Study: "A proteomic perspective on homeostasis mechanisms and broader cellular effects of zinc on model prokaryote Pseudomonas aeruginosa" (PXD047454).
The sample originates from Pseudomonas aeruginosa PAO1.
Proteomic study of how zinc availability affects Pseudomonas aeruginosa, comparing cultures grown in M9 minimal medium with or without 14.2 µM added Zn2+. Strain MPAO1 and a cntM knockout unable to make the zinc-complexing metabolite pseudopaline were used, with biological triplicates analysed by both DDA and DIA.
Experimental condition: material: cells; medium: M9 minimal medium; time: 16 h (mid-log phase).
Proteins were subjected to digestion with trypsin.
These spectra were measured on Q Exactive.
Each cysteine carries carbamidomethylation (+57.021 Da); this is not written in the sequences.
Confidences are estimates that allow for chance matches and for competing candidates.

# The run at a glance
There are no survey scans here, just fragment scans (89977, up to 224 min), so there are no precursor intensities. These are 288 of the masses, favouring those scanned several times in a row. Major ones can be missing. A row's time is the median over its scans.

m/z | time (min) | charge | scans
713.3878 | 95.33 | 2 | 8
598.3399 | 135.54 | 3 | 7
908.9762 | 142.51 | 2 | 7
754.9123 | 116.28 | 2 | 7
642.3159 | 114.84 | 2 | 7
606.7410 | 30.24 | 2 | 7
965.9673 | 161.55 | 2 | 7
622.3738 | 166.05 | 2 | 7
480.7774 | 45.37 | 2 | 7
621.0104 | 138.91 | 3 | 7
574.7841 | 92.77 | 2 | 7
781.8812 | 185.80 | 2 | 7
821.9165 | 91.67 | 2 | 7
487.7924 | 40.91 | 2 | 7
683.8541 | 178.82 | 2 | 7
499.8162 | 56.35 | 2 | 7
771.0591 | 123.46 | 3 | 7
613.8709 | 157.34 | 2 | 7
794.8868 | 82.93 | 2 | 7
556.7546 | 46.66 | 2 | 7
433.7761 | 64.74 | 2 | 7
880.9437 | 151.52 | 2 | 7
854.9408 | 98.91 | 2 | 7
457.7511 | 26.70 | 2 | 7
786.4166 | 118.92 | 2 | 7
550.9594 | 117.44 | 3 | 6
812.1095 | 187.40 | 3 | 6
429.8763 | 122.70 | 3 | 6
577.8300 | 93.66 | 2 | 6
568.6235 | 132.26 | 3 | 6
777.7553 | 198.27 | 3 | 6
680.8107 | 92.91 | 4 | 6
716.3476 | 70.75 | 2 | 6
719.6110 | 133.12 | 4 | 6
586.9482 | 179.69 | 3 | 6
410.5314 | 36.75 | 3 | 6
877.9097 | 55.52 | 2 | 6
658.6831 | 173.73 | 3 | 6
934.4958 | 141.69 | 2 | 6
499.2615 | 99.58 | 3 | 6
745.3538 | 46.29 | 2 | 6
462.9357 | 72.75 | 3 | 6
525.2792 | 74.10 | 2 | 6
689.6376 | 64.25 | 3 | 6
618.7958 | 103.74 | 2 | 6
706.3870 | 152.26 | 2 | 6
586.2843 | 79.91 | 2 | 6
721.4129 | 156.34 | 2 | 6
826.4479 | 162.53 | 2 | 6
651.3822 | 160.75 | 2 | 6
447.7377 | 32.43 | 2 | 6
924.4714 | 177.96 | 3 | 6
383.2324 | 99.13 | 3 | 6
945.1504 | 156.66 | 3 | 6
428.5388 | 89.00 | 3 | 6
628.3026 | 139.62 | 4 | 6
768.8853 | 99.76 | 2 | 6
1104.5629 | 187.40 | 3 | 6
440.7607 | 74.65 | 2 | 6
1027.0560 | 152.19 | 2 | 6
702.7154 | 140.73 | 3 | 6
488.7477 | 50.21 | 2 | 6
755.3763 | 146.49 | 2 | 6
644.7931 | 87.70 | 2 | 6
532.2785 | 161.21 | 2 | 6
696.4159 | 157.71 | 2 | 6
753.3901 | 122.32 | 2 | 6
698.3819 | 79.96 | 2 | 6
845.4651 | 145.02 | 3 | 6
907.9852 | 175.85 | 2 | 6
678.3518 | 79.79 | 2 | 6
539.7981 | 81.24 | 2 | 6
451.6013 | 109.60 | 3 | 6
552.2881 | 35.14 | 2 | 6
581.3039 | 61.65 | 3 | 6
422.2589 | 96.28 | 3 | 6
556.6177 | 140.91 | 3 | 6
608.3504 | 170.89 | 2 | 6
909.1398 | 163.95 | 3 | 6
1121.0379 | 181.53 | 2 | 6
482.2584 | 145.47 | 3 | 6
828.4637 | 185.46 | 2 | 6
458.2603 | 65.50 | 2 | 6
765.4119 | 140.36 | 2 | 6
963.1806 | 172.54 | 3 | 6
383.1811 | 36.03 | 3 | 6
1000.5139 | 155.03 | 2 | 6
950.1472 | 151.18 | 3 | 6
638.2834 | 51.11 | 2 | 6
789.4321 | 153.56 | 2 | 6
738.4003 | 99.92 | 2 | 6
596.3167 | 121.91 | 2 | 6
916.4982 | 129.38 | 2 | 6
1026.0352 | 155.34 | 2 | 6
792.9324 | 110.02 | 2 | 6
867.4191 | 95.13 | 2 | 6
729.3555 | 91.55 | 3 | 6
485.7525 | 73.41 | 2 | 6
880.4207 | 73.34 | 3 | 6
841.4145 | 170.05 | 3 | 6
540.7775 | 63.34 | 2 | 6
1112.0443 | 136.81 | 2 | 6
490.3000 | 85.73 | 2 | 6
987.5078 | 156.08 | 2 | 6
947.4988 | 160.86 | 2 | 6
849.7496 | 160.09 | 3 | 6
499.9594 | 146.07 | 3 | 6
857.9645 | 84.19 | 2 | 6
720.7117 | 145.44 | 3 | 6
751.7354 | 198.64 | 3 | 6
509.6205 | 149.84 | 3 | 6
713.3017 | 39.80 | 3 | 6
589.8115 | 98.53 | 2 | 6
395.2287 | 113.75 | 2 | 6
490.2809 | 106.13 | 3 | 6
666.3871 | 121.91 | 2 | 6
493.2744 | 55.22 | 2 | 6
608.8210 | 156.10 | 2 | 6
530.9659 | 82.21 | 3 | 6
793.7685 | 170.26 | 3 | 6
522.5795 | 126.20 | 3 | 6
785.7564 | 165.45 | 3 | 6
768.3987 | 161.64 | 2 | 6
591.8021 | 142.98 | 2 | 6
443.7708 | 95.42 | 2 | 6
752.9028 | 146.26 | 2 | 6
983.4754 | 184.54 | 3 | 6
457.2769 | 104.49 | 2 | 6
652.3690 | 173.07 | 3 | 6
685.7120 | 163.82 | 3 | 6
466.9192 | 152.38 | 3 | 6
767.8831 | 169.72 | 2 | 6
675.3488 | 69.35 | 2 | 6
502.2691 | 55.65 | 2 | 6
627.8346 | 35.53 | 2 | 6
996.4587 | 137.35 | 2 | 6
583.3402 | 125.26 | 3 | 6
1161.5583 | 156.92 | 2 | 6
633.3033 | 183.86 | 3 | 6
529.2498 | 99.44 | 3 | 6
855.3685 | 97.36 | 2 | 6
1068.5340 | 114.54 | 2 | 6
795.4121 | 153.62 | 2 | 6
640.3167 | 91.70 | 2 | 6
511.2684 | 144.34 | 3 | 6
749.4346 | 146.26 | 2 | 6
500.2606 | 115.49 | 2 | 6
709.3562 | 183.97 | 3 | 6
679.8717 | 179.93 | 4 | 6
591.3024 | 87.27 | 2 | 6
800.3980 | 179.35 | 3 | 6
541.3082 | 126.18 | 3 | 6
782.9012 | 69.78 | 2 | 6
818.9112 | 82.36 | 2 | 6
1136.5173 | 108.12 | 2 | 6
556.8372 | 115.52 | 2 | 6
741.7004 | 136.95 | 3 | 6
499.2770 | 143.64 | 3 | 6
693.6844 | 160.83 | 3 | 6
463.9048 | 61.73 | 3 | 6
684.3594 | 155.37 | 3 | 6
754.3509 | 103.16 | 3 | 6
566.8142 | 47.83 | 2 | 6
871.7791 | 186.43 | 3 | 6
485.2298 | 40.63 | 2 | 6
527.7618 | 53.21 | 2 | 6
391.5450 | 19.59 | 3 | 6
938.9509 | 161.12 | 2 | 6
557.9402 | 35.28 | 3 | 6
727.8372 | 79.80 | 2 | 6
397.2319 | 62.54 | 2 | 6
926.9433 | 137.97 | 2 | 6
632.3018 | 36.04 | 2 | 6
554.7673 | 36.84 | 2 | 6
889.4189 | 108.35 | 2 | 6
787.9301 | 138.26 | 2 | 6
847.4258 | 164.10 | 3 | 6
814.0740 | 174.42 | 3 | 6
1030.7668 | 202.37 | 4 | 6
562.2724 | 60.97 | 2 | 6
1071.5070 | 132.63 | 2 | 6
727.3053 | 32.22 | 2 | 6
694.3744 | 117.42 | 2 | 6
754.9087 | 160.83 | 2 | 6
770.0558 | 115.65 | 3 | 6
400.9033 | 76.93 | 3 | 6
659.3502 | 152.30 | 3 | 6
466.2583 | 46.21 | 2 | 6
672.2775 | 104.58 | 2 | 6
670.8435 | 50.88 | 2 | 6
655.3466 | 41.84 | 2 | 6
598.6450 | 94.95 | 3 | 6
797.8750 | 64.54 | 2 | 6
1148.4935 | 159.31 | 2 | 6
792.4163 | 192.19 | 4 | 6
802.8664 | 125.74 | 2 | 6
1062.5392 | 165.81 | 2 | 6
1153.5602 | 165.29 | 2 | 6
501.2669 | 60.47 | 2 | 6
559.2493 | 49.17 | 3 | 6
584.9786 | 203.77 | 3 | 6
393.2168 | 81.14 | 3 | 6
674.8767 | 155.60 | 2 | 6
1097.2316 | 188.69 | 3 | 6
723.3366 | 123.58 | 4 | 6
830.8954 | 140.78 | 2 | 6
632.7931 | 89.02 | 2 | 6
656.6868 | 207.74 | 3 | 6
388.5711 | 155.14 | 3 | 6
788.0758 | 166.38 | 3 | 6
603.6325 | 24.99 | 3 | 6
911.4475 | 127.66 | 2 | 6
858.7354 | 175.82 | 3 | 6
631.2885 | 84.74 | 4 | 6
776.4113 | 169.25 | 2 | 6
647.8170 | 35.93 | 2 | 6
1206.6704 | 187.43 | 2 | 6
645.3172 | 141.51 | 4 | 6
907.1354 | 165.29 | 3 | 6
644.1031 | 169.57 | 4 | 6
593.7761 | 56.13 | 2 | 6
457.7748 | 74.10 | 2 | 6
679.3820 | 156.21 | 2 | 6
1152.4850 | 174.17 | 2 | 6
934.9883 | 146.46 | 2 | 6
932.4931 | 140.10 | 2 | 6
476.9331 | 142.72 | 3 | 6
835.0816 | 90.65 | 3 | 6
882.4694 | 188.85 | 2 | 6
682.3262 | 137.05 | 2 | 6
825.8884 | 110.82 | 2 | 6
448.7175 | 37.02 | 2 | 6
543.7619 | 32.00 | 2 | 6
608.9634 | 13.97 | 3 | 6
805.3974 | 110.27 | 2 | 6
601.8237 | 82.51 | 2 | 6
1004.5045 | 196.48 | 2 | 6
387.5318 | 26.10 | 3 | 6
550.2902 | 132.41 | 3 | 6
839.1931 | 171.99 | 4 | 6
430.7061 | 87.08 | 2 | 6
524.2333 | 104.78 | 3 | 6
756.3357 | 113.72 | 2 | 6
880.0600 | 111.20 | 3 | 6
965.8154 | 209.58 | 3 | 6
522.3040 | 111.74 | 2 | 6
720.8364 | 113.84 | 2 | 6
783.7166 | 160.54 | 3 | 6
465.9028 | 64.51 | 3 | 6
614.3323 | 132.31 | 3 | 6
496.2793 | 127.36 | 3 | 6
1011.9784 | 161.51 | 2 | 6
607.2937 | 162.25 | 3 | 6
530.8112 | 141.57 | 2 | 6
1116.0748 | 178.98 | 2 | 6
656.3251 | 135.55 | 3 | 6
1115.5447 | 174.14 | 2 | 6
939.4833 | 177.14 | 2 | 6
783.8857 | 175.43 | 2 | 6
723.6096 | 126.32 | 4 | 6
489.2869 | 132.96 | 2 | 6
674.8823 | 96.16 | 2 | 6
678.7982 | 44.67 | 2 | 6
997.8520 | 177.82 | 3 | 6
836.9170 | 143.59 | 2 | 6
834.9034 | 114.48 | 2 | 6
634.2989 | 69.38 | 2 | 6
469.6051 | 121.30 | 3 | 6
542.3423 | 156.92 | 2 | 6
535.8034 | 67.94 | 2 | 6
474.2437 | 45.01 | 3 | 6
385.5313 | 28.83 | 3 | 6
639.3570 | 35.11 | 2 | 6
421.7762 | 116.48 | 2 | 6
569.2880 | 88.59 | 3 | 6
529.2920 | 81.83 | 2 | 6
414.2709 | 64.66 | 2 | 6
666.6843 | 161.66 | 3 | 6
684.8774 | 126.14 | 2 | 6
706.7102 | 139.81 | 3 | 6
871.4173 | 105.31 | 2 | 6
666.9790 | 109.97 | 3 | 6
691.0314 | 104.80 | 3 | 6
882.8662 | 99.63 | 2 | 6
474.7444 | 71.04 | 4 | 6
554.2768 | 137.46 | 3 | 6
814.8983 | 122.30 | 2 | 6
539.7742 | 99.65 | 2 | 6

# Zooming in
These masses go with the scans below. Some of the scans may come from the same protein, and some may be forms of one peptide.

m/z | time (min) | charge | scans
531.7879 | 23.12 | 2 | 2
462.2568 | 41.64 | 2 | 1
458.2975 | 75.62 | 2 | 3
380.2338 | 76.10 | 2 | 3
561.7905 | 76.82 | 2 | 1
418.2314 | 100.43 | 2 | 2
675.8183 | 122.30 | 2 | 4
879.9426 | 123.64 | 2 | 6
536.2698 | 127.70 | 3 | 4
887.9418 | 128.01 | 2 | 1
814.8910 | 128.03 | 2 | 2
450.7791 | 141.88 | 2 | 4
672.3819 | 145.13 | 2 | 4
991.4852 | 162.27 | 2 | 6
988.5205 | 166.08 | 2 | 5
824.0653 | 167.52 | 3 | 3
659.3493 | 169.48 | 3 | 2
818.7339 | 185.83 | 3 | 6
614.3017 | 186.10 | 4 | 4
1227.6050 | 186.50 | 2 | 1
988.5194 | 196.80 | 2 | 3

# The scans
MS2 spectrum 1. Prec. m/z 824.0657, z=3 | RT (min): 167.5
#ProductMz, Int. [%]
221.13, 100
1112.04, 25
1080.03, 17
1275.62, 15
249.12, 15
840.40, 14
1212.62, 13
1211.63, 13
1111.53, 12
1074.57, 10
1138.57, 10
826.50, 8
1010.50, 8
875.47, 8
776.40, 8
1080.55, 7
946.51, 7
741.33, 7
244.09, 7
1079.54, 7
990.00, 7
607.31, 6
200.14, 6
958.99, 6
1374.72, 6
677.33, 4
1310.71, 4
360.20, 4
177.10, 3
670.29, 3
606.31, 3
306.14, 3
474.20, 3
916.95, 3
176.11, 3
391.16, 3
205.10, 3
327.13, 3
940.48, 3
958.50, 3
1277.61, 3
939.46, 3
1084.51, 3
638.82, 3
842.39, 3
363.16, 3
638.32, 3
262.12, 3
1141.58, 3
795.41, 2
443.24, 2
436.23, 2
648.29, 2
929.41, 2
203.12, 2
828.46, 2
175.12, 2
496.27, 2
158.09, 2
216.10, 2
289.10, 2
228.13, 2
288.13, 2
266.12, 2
Putative IDs:
  TFGGEFNETLVHQAVVAYM(+15.99)AGGR [99%]
From: Large ribosomal subunit protein uL4 (rplD, Q9HWD6)
Annotated peaks:
158.09	y1-NH3
175.12	y1
177.10	internal-FG-CO
205.10	internal-FG
216.10	internal-NE-CO
221.13	a2
244.09	internal-NE
249.12	b2
262.12	internal-FN
266.12	internal-HQ
288.13	b3-H2O
306.14	b3
360.20	y4
363.16	b4
391.16	internal-EFN
436.23	internal-VHQA
443.24	y5-CH4SO
474.20	b5-H2O
606.31	y12-CH4SO++
638.32	y12++
638.82	y12++ isotope
670.29	y6
677.33	y7-CH4SO
741.33	y7
776.40	y8-CH4SO
840.40	y8
875.47	y9-CH4SO
939.46	y9
946.51	y10-CH4SO
990.00	y18++
1010.50	y10
1074.57	y11-CH4SO
1079.54	y21-CH4SO++
1111.53	y21++
1112.04	y21++ isotope
1138.57	y11
1211.63	y12-CH4SO
1275.62	y12
1374.72	y13

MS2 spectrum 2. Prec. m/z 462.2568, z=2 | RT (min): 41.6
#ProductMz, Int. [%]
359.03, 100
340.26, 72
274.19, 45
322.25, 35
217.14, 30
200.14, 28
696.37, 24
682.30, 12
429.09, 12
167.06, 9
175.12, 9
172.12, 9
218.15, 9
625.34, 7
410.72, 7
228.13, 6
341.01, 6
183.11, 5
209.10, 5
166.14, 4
Putative IDs:
  NLAHVDVR [99%]
From: Large ribosomal subunit protein uL4 (rplD, Q9HWD6)
Annotated peaks:
175.12	y1
200.14	a2
228.13	b2
274.19	y2
625.34	y5
696.37	y6

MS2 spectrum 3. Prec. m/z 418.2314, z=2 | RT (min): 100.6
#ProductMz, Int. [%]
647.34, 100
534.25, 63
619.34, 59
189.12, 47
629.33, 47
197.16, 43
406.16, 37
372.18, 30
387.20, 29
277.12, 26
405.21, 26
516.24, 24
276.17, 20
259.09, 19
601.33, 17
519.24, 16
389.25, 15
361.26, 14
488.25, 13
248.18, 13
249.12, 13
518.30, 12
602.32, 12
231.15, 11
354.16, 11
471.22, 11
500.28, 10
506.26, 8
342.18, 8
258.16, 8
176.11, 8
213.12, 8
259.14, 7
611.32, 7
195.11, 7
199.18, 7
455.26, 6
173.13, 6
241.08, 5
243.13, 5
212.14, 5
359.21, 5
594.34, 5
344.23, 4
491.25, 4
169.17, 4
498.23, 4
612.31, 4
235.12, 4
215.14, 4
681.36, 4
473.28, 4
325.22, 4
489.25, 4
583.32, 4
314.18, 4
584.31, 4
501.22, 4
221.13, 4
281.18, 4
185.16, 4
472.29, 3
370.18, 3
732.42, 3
Putative IDs:
  KFEELLG [95%]
From: Large ribosomal subunit protein uL4 (rplD, Q9HWD6)
Annotated peaks:
189.12	y2
215.14	internal-EL-CO
241.08	internal-EE-H2O
243.13	internal-EL
248.18	a2
249.12	internal-FE-CO
258.16	b2-H2O
259.09	internal-EE
259.14	b2-NH3
276.17	b2
277.12	internal-FE
354.16	internal-EEL-H2O
372.18	internal-EEL
387.20	b3-H2O
405.21	b3
406.16	internal-FEE
506.26	a4
516.24	b4-H2O
534.25	b4
619.34	a5
629.33	b5-H2O
647.34	b5

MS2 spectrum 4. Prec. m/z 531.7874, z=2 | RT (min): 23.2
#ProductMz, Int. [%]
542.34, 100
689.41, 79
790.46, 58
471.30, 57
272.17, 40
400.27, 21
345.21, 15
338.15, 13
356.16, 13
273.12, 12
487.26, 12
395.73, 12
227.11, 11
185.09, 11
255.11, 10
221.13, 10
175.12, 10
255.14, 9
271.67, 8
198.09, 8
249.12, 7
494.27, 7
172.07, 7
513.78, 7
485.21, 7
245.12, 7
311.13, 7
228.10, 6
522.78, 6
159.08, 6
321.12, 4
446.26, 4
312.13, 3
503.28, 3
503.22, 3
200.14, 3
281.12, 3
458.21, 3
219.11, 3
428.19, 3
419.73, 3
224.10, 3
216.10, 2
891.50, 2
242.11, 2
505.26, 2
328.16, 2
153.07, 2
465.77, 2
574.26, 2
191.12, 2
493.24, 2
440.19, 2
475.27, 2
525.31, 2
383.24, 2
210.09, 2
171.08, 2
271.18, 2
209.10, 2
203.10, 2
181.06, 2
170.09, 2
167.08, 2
Putative IDs:
  GGGTTFAAKPR [99%]
From: Large ribosomal subunit protein uL4 (rplD, Q9HWD6)
Annotated peaks:
159.08	internal-GT
172.07	b3
175.12	y1
185.09	internal-TT-H2O
191.12	internal-FA-CO
198.09	internal-GGT-H2O
200.14	internal-AK
203.10	internal-TT
216.10	internal-GGT
219.11	internal-FA
221.13	internal-TF-CO
245.12	a4
249.12	internal-TF
255.11	b4-H2O
255.14	y2-NH3
271.18	internal-AAK
271.67	y5++
272.17	y2
273.12	b4
345.21	y6++
356.16	b5-H2O
383.24	y3-NH3
395.73	y7++
400.27	y3
446.26	y8++
471.30	y4
494.27	y10-H2O++
503.28	y10++
522.78	p-H2O++
525.31	y5-NH3
542.34	y5
574.26	b7-H2O
689.41	y6
790.46	y7
891.50	y8

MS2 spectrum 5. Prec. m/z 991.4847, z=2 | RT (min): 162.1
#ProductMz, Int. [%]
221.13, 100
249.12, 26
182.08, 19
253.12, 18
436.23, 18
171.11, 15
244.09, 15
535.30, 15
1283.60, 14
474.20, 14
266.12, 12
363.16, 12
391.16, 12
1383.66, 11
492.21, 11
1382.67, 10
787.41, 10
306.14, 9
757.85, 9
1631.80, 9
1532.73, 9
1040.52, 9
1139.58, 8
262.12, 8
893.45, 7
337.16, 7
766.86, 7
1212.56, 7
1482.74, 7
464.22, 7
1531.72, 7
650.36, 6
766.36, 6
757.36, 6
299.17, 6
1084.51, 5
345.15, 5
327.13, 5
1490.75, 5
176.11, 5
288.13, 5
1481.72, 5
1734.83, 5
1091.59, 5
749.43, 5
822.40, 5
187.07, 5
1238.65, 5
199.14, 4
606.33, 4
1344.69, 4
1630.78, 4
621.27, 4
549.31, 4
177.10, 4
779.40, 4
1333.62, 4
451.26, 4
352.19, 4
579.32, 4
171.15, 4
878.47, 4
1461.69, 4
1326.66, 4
Against scan 1, the neutral mass is about 488.22 Da lighter. The peaks in common include that scan's b2, b3 and b4. Moved by the same mass: that scan's y7 to 253.12 (y2 here), y8 to 352.19 (y3 here), y11 to 650.36 (y6 here), y12 to 787.41 (y7 here).
Putative IDs:
  TFGGEFNETLVHQAVVAY [99%]
From: Large ribosomal subunit protein uL4 (rplD, Q9HWD6)
Annotated peaks:
171.11	internal-AV
171.15	internal-VV-CO
182.08	y1
187.07	internal-GE
199.14	internal-VV
221.13	a2
244.09	internal-NE
249.12	b2
253.12	y2
262.12	internal-FN
266.12	internal-HQ
288.13	b3-H2O
299.17	internal-QAV
306.14	b3
337.16	internal-HQA
352.19	y3
363.16	b4
391.16	internal-EFN
436.23	internal-VHQA
451.26	y4
474.20	b5-H2O
492.21	b5
606.33	y11-H2O++
621.27	b6-H2O
650.36	y6
757.36	b14-H2O++
757.85	b14-NH3++
766.36	b14++
766.86	b14++ isotope
787.41	y7
1326.66	y12-NH3
1490.75	y13
1531.72	b14
1532.73	b14 isotope
1630.78	b15

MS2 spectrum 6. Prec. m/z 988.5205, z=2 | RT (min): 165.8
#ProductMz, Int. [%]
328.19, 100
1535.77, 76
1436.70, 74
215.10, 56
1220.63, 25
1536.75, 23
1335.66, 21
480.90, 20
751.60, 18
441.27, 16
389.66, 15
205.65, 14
Putative IDs:
  DVLIVTDGVDENLYLAAR [90%]
From: Large ribosomal subunit protein uL4 (rplD, Q9HWD6)
Annotated peaks:
215.10	b2
328.19	b3
441.27	b4
1220.63	y11
1335.66	y12
1436.70	y13
1535.77	y14

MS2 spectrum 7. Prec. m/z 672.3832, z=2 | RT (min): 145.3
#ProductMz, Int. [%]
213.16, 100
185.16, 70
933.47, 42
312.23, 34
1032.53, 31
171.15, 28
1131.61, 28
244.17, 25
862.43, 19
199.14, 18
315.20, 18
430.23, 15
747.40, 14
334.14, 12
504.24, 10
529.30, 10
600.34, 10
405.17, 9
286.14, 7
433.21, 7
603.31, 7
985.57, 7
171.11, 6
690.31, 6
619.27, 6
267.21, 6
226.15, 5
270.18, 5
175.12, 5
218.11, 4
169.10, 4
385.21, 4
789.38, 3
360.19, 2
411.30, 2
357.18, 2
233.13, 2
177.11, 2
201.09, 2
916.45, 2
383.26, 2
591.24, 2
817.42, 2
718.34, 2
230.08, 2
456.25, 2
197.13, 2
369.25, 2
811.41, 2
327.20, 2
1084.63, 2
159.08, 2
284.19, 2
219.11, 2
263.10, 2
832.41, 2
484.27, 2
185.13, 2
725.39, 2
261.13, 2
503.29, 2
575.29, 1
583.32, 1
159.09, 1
Putative IDs:
  LVVVADFAVDAPK [99%]
From: Large ribosomal subunit protein uL4 (rplD, Q9HWD6)
Annotated peaks:
169.10	internal-AP
171.11	internal-VA
171.15	internal-VV-CO
185.16	a2
199.14	internal-VV
213.16	b2
219.11	internal-FA
226.15	y2-H2O
244.17	y2
263.10	internal-DF
270.18	internal-VVA
286.14	internal-VAD
312.23	b3
315.20	y3
334.14	internal-ADF
357.18	internal-AVDA
369.25	internal-VVVA
385.21	internal-VVAD
405.17	internal-ADFA
411.30	b4
430.23	y4
433.21	internal-VADF
529.30	y5
600.34	y6
747.40	y7
862.43	y8
933.47	y9
1032.53	y10
1131.61	y11

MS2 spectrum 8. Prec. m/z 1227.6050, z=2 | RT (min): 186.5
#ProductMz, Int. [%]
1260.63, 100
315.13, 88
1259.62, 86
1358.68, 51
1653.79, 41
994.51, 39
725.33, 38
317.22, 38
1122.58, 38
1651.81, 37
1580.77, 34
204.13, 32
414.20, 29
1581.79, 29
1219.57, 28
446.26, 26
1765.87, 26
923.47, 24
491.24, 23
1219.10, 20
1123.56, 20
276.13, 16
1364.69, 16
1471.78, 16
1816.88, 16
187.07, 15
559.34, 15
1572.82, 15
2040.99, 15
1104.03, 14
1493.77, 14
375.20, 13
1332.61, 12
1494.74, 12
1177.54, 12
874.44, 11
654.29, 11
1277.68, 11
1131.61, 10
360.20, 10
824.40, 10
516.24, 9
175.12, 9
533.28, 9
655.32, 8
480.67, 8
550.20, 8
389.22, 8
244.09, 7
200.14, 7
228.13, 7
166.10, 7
Relative to scan 1, the neutral mass is about 15.98 Da lighter. Recurring here: scan 1's y1 and y4. Moved by the same mass: that scan's y6 to 654.29, y8 to 824.40, y9 to 923.47, y10 to 994.51, y11 to 1122.58.
Putative IDs:
  TFGGEFNETLVHQAVVAYMAGGR [90%]
From: Large ribosomal subunit protein uL4 (rplD, Q9HWD6)
Annotated peaks:
175.12	y1
244.09	internal-GGE
360.20	y4
491.24	y5
654.29	y6
725.33	y7
824.40	y8
923.47	y9
994.51	y10
1122.58	y11
1177.54	b11-H2O
1219.10	p-NH3++
1259.62	y12
1332.61	b12
1358.68	y13
1471.78	y14
1572.82	y15
Probable co-eluting peptide: GEQVFQIASESFTNENLLELGK/2 at m/z 1227.11, with b2 187.07, y2 204.13, b3 315.13, y3 317.22, b4 414.20, y4 446.26, y5 559.34, y12 1364.69, y14 1580.77, y15 1651.81

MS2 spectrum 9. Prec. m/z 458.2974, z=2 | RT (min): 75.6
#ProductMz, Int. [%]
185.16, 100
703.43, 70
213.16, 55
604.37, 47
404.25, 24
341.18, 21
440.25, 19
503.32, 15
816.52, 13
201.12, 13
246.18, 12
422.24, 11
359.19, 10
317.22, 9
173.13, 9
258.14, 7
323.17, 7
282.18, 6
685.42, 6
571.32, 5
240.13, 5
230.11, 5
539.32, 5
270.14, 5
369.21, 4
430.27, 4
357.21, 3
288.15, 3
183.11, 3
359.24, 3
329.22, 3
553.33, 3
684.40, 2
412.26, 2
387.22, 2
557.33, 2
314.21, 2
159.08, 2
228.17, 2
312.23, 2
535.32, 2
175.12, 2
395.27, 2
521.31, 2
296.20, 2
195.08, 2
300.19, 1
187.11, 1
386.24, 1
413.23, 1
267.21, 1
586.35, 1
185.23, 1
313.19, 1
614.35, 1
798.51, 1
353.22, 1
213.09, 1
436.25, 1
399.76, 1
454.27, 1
Putative IDs:
  VLVTVSAVK [99%]
From: Large ribosomal subunit protein uL4 (rplD, Q9HWD6)
Annotated peaks:
159.08	internal-SA
173.13	internal-VT-CO
183.11	internal-VT-H2O
185.16	a2
187.11	internal-VS
201.12	internal-VT
213.16	b2
228.17	y2-H2O
240.13	internal-VSA-H2O
246.18	y2
258.14	internal-VSA
270.14	internal-TVS-H2O
288.15	internal-TVS
296.20	internal-LVT-H2O
300.19	y3-NH3
312.23	b3
314.21	internal-LVT
317.22	y3
357.21	internal-VSAV
359.19	internal-TVSA
386.24	y4-H2O
387.22	y4-NH3
399.76	y8-H2O++
404.25	y4
503.32	y5
586.35	y6-H2O
604.37	y6
685.42	y7-H2O
703.43	y7
798.51	y8-H2O
816.52	y8

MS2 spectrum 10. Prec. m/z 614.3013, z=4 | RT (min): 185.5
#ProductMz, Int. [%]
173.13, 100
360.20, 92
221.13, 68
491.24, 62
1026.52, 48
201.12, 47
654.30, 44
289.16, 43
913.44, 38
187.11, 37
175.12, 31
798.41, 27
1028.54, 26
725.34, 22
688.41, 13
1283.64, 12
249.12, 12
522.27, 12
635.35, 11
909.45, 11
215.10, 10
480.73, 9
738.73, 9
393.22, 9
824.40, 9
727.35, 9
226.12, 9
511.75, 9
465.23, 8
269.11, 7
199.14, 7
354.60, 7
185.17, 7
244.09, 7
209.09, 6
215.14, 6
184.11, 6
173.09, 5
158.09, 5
Same neutral mass as scan 8, in a different charge state. Recurring here: that scan's y1, y4, y5, y6, y7 and y8.
Putative IDs:
  TFGGEFNETLVHQAVVAYMAGGR [90%]
From: Large ribosomal subunit protein uL4 (rplD, Q9HWD6)
Annotated peaks:
158.09	y1-NH3
175.12	y1
199.14	internal-VV
215.14	internal-TL
221.13	a2
244.09	internal-NE
249.12	b2
289.16	y3
360.20	y4
491.24	y5
654.30	y6
725.34	y7
824.40	y8
Probable co-eluting peptide: SILDYLEFAR/2 at m/z 613.83, with b2 201.12, y3 393.22, y4 522.27, y5 635.35, y6 798.41, y7 913.44, y8 1026.52

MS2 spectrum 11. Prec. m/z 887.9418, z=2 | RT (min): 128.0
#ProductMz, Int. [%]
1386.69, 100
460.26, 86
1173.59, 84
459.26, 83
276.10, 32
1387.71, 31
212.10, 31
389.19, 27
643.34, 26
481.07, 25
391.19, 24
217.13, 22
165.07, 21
Putative IDs:
  M(+15.99)QLNVNGAQAIEVSER [90%]
From: Large ribosomal subunit protein uL4 (rplD, Q9HWD6)
Annotated peaks:
212.10	b2-CH4SO
276.10	b2
389.19	b3
391.19	y3
1173.59	y11
1386.69	y13

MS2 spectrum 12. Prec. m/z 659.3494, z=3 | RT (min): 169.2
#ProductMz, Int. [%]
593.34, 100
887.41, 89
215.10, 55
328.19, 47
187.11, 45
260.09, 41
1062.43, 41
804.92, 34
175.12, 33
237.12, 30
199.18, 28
Putative IDs:
  DVLIVTDGVDENLYLAAR [60%]
From: Large ribosomal subunit protein uL4 (rplD, Q9HWD6), if the peptide is right
Annotated peaks:
175.12	y1
187.11	a2
215.10	b2
328.19	b3
593.34	y5

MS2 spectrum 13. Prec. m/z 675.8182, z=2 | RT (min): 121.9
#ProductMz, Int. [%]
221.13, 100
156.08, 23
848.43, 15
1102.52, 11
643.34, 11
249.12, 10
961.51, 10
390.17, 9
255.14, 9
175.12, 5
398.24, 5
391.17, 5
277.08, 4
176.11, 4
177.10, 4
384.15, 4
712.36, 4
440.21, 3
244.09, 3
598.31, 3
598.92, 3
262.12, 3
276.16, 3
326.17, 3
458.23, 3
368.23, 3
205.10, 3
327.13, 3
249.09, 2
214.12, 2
Putative IDs:
  TFGGEFNETLVH [99%]
From: Large ribosomal subunit protein uL4 (rplD, Q9HWD6)
Annotated peaks:
156.08	y1
177.10	internal-FG-CO
205.10	internal-FG
221.13	a2
244.09	internal-NE
249.12	b2
255.14	y2
262.12	internal-FN
368.23	y3
598.31	y5
712.36	y6
1102.52	y10

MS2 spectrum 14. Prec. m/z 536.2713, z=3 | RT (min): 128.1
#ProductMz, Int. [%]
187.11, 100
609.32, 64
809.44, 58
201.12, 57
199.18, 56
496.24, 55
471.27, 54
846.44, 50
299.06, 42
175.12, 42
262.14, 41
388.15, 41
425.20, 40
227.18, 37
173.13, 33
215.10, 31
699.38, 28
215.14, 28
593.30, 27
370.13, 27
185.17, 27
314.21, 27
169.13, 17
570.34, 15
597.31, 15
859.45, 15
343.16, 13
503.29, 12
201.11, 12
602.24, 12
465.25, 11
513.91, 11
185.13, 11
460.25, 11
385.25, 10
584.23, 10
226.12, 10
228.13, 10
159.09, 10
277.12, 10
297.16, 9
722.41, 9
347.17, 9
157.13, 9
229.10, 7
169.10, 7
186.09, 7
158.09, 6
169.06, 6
Putative IDs:
  DVQGSDPVSLIAYDK [99%]
From: Large ribosomal subunit protein uL4 (rplD, Q9HWD6)
Annotated peaks:
187.11	a2
215.10	b2
262.14	y2
314.21	internal-SLI
343.16	b3
385.25	internal-SLIA
388.15	internal-QGSD
425.20	y3
496.24	y4
503.29	y9++
584.23	b6-H2O
602.24	b6
609.32	y5
722.41	y6
809.44	y7

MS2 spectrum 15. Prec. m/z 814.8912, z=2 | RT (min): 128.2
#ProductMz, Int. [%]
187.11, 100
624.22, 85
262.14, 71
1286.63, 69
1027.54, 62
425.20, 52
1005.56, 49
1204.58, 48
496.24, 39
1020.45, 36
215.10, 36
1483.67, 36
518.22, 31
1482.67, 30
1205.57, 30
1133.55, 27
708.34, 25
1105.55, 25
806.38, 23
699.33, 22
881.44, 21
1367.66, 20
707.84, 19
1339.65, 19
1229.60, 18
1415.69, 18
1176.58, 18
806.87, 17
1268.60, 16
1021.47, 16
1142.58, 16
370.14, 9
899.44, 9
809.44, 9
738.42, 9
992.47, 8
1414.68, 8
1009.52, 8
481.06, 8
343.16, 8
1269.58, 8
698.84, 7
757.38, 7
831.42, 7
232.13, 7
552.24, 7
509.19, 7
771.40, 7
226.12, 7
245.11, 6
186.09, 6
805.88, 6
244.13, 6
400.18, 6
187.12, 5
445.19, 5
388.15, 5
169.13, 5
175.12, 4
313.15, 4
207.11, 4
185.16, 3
Relative to scan 14, the neutral mass is about 21.98 Da heavier. Recurring here: that scan's b2, b3, y2, y3, y4 and y7. Shifted by that mass: scan 14's b6 to 624.22.
Putative IDs:
  DVQGSDPVSLIAYDK with a sodium ion in place of a proton (+21.982 Da) (unlocalised) [90%]
From: Large ribosomal subunit protein uL4 (rplD, Q9HWD6)
Annotated peaks:
186.09	internal-QG
187.11	a2
215.10	b2
244.13	y2-H2O
245.11	y2-NH3
262.14	y2
343.16	b3
400.18	b4
425.20	y3
496.24	y4
624.22	b6
698.84	y13-H2O++
699.33	y13-NH3++
707.84	y13++
708.34	y13++ isotope
757.38	y14++
805.88	p-H2O++
806.38	p-NH3++
809.44	y7
992.47	a10
1005.56	y9
1020.45	b10
1105.55	a11
1133.55	b11
1142.58	y10
1176.58	a12
1204.58	b12
1229.60	y11
1268.60	y12-H2O
1269.58	y12-NH3
1286.63	y12
1339.65	a13
1367.66	b13
1414.68	y13
1482.67	b14
1483.67	b14 isotope

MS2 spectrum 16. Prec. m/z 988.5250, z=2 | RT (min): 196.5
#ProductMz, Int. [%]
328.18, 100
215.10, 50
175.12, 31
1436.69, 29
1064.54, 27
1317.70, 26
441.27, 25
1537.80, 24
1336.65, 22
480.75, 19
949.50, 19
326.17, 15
The same precursor as scan 6, but 31 min later. The peaks in common include scan 6's b2, b3, b4 and y13.
Putative IDs:
  DVLIVTDGVDENLYLAAR [90%]
From: Large ribosomal subunit protein uL4 (rplD, Q9HWD6)
Annotated peaks:
175.12	y1
215.10	b2
328.18	b3
441.27	b4
949.50	y8
1064.54	y9
1436.69	y13

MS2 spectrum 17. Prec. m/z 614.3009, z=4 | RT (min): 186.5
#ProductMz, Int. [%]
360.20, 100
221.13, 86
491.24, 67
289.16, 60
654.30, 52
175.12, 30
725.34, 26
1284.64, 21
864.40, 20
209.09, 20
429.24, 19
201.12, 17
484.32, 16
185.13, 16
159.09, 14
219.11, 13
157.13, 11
The same precursor as scan 10. Shared peaks include scan 10's y1, y3, y4, y5, y6 and y7.
Putative IDs:
  TFGGEFNETLVHQAVVAYMAGGR [90%]
From: Large ribosomal subunit protein uL4 (rplD, Q9HWD6)
Annotated peaks:
175.12	y1
221.13	a2
289.16	y3
360.20	y4
491.24	y5
654.30	y6
725.34	y7

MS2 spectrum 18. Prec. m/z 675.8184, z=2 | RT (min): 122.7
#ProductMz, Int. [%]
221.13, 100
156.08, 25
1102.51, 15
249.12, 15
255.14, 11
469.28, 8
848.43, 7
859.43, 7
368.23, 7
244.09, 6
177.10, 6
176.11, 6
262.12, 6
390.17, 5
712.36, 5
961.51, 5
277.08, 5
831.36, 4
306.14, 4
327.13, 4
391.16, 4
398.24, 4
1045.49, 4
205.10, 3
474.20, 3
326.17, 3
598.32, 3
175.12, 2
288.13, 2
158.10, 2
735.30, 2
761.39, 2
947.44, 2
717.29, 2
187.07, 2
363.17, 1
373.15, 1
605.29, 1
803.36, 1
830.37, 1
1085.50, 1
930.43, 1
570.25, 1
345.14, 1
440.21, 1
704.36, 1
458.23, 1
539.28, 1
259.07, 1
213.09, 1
The same precursor as scan 13. The peaks in common include scan 13's b2, y1, y2, y3, y5, y6 and y10.
Putative IDs:
  TFGGEFNETLVH [99%]
From: Large ribosomal subunit protein uL4 (rplD, Q9HWD6)
Annotated peaks:
156.08	y1
177.10	internal-FG-CO
187.07	internal-GE
205.10	internal-FG
221.13	a2
244.09	internal-NE
249.12	b2
255.14	y2
262.12	internal-FN
288.13	b3-H2O
306.14	b3
327.13	internal-NET-H2O
345.14	internal-NET
363.17	b4
368.23	y3
469.28	y4
474.20	b5-H2O
598.32	y5
712.36	y6
859.43	y7
1045.49	y9
1102.51	y10

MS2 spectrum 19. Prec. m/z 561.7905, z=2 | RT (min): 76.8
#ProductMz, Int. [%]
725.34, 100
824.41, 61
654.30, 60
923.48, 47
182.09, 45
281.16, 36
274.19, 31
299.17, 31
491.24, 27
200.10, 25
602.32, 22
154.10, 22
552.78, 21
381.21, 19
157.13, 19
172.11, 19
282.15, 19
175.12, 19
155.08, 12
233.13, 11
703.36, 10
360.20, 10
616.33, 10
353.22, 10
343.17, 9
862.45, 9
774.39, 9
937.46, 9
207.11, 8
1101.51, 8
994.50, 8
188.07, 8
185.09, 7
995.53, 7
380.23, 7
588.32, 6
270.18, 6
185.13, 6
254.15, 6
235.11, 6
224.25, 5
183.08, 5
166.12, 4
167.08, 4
Relative to scan 17, the neutral mass is about 1331.61 Da lighter. Recurring here: that scan's y1, y4, y5, y6 and y7.
Putative IDs:
  QAVVAYMAGGR [99%]
From: Large ribosomal subunit protein uL4 (rplD, Q9HWD6)
Annotated peaks:
172.11	a2
175.12	y1
182.09	b2-H2O
183.08	b2-NH3
200.10	b2
207.11	internal-AY-CO
235.11	internal-AY
270.18	internal-AVV
281.16	b3-H2O
282.15	b3-NH3
299.17	b3
343.17	y4-NH3
360.20	y4
380.23	b4-H2O
381.21	b4-NH3
491.24	y5
552.78	p-H2O++
654.30	y6
725.34	y7
824.41	y8
923.48	y9

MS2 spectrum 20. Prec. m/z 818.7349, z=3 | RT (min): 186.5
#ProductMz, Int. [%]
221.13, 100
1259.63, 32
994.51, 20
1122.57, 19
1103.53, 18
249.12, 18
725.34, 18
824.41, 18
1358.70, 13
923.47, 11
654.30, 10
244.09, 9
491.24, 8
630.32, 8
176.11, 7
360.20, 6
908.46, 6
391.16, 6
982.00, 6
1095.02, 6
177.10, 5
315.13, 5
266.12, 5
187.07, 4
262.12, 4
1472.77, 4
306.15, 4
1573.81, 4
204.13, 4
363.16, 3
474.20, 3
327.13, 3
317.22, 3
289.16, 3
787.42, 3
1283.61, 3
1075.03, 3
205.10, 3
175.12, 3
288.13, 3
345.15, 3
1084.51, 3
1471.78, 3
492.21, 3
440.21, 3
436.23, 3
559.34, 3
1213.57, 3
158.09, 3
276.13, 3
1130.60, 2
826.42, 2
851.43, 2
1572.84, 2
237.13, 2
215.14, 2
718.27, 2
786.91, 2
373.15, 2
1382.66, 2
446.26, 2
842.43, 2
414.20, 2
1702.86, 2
Same neutral mass as scan 10, in a different charge state. The peaks in common include scan 10's b2, y1, y3, y4, y5, y6, y7 and y8.
Putative IDs:
  TFGGEFNETLVHQAVVAYMAGGR [99%]
From: Large ribosomal subunit protein uL4 (rplD, Q9HWD6)
Annotated peaks:
158.09	y1-NH3
175.12	y1
177.10	internal-FG-CO
187.07	internal-GE
205.10	internal-FG
215.14	internal-TL
221.13	a2
237.13	internal-VH
244.09	internal-NE
249.12	b2
262.12	internal-FN
266.12	internal-HQ
288.13	b3-H2O
289.16	y3
306.15	b3
360.20	y4
363.16	b4
373.15	internal-EFN-H2O
391.16	internal-EFN
436.23	internal-VHQA
474.20	b5-H2O
491.24	y5
492.21	b5
630.32	y12++
654.30	y6
725.34	y7
786.91	y15++
787.42	y15++ isotope
824.41	y8
842.43	y16-H2O++
851.43	y16++
908.46	y17++
923.47	y9
982.00	y18++
994.51	y10
1075.03	y20++
1095.02	y21-NH3++
1103.53	y21++
1122.57	y11
1259.63	y12
1358.70	y13
1471.78	y14

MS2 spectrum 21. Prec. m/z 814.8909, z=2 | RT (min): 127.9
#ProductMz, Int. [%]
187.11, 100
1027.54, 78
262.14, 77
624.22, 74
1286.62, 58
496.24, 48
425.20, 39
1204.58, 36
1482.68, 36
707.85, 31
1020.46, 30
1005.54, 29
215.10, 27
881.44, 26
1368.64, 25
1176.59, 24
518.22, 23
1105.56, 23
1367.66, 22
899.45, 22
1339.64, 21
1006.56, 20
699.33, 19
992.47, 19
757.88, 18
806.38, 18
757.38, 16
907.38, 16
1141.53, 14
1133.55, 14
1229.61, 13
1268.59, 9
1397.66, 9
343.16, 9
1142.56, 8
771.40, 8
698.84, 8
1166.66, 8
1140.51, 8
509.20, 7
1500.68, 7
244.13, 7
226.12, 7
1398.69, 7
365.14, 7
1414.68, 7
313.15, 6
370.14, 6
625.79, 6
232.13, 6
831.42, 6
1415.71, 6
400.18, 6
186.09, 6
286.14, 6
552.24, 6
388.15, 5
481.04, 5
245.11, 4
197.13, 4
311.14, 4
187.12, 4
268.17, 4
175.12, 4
Same precursor as scan 15 and at about the same time. Recurring here: that scan's y4, y9, y10, y11, y12, y13, y13++ and y14++.
Putative IDs:
  DVQGSDPVSLIAYDK + a sodium ion in place of a proton (+21.982 Da) (site open) [90%]
From: Large ribosomal subunit protein uL4 (rplD, Q9HWD6)
Annotated peaks:
186.09	internal-QG
187.11	a2
197.13	internal-PV
215.10	b2
244.13	y2-H2O
245.11	y2-NH3
262.14	y2
343.16	b3
400.18	b4
425.20	y3
496.24	y4
624.22	b6
698.84	y13-H2O++
699.33	y13-NH3++
707.85	y13++
757.38	y14++
757.88	y14++ isotope
806.38	p-NH3++
907.38	b9
992.47	a10
1005.54	y9
1020.46	b10
1133.55	b11
1142.56	y10
1204.58	b12
1229.61	y11
1268.59	y12-H2O
1286.62	y12
1339.64	a13
1367.66	b13
1397.66	y13-NH3
1414.68	y13
1482.68	b14

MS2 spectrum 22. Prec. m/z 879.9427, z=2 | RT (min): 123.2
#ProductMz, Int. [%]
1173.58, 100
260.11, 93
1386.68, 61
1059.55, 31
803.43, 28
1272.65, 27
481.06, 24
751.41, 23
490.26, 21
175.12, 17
Relative to scan 11, this peptide measures about 16.00 Da lighter. The peaks in common include that scan's y11 and y13. Moved by the same mass: that scan's b2 to 260.11.
Putative IDs:
  MQLNVNGAQAIEVSER [99%]
From: Large ribosomal subunit protein uL4 (rplD, Q9HWD6)
Annotated peaks:
175.12	y1
260.11	b2
490.26	y4
803.43	y7
1059.55	y10
1173.58	y11
1272.65	y12
1386.68	y13

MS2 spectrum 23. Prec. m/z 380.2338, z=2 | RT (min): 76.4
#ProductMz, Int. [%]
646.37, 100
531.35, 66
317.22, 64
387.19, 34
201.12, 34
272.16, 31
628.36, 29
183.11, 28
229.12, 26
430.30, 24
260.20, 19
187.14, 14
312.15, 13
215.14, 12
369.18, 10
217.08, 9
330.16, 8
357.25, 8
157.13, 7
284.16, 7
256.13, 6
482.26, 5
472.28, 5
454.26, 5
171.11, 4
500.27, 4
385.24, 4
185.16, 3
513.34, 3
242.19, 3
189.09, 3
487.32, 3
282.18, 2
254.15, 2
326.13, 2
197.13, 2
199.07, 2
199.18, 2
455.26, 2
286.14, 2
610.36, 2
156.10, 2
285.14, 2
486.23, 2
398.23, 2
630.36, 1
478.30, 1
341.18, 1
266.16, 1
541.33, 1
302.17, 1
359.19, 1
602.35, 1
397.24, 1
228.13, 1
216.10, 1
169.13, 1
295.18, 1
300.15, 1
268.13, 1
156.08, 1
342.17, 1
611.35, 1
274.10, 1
Putative IDs:
  LDTLGLK [99%]
From: Large ribosomal subunit protein uL4 (rplD, Q9HWD6)
Annotated peaks:
171.11	internal-LG
187.14	internal-TL-CO
189.09	internal-DT-CO
197.13	internal-TL-H2O
199.07	internal-DT-H2O
201.12	a2
215.14	internal-TL
217.08	internal-DT
229.12	b2
242.19	y2-H2O
254.15	internal-TLG-H2O
260.20	y2
272.16	internal-TLG
302.17	a3
312.15	b3-H2O
317.22	y3
330.16	b3
385.24	internal-TLGL
387.19	internal-DTLG
430.30	y4
472.28	a5
482.26	b5-H2O
500.27	b5
513.34	y5-H2O
531.35	y5
628.36	y6-H2O
646.37	y6

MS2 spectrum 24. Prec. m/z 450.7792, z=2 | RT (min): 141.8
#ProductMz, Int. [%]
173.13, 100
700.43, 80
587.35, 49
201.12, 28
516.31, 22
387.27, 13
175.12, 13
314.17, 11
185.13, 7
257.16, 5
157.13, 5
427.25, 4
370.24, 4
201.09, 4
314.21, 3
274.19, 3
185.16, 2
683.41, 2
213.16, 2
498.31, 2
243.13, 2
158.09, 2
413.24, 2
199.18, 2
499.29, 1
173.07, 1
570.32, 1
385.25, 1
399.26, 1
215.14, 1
Putative IDs:
  SILAELVR [99%]
From: Large ribosomal subunit protein uL4 (rplD, Q9HWD6)
Annotated peaks:
157.13	internal-LA-CO
158.09	y1-NH3
173.13	a2
175.12	y1
185.13	internal-LA
185.16	internal-LV-CO
201.09	internal-AE
201.12	b2
213.16	internal-LV
215.14	internal-EL-CO
243.13	internal-EL
257.16	y2-NH3
274.19	y2
314.17	internal-LAE
314.21	b3
370.24	y3-NH3
385.25	b4
387.27	y3
413.24	internal-AELV
427.25	internal-ILAE
498.31	y4-H2O
516.31	y4
570.32	y5-NH3
587.35	y5
683.41	y6-NH3
700.43	y6

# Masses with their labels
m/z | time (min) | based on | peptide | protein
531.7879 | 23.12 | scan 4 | GGGTTFAAKPR | rplD
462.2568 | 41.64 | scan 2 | NLAHVDVR | rplD
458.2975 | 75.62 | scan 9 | VLVTVSAVK | rplD
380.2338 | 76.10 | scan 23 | LDTLGLK | rplD
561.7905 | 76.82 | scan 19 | QAVVAYMAGGR | rplD
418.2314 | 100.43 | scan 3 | KFEELLG | rplD
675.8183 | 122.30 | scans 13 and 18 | TFGGEFNETLVH | rplD
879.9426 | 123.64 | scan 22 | MQLNVNGAQAIEVSER | rplD
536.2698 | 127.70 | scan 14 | DVQGSDPVSLIAYDK | rplD
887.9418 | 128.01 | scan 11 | M(+15.99)QLNVNGAQAIEVSER | rplD
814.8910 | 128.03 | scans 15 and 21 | DVQGSDPVSLIAYDK with a sodium ion in place of a proton (+21.982 Da); the site is not settled | rplD
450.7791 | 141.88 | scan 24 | SILAELVR | rplD
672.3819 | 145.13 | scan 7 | LVVVADFAVDAPK | rplD
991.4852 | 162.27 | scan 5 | TFGGEFNETLVHQAVVAY | rplD
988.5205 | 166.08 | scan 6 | DVLIVTDGVDENLYLAAR | rplD
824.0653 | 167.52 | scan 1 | TFGGEFNETLVHQAVVAYM(+15.99)AGGR | rplD
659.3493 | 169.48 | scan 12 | DVLIVTDGVDENLYLAAR (uncertain) | rplD, if the peptide is right
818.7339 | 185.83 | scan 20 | TFGGEFNETLVHQAVVAYMAGGR | rplD
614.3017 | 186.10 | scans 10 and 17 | TFGGEFNETLVHQAVVAYMAGGR | rplD
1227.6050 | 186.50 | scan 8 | TFGGEFNETLVHQAVVAYMAGGR | rplD
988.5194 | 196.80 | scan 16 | DVLIVTDGVDENLYLAAR | rplD

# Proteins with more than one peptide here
- Scans 1, 2, 3, 4, 5, 6, 7, 8, 9, 10, 11, 13, 14, 15, 16, 17, 18, 19, 20, 21, 22, 23 and 24: 14 peptides of Large ribosomal subunit protein uL4 (rplD, Q9HWD6). These scans cover residues 1-39, 79-89, 106-113, 117-129 and 137-200 of its 200 residues. Scan 12 may belong here too.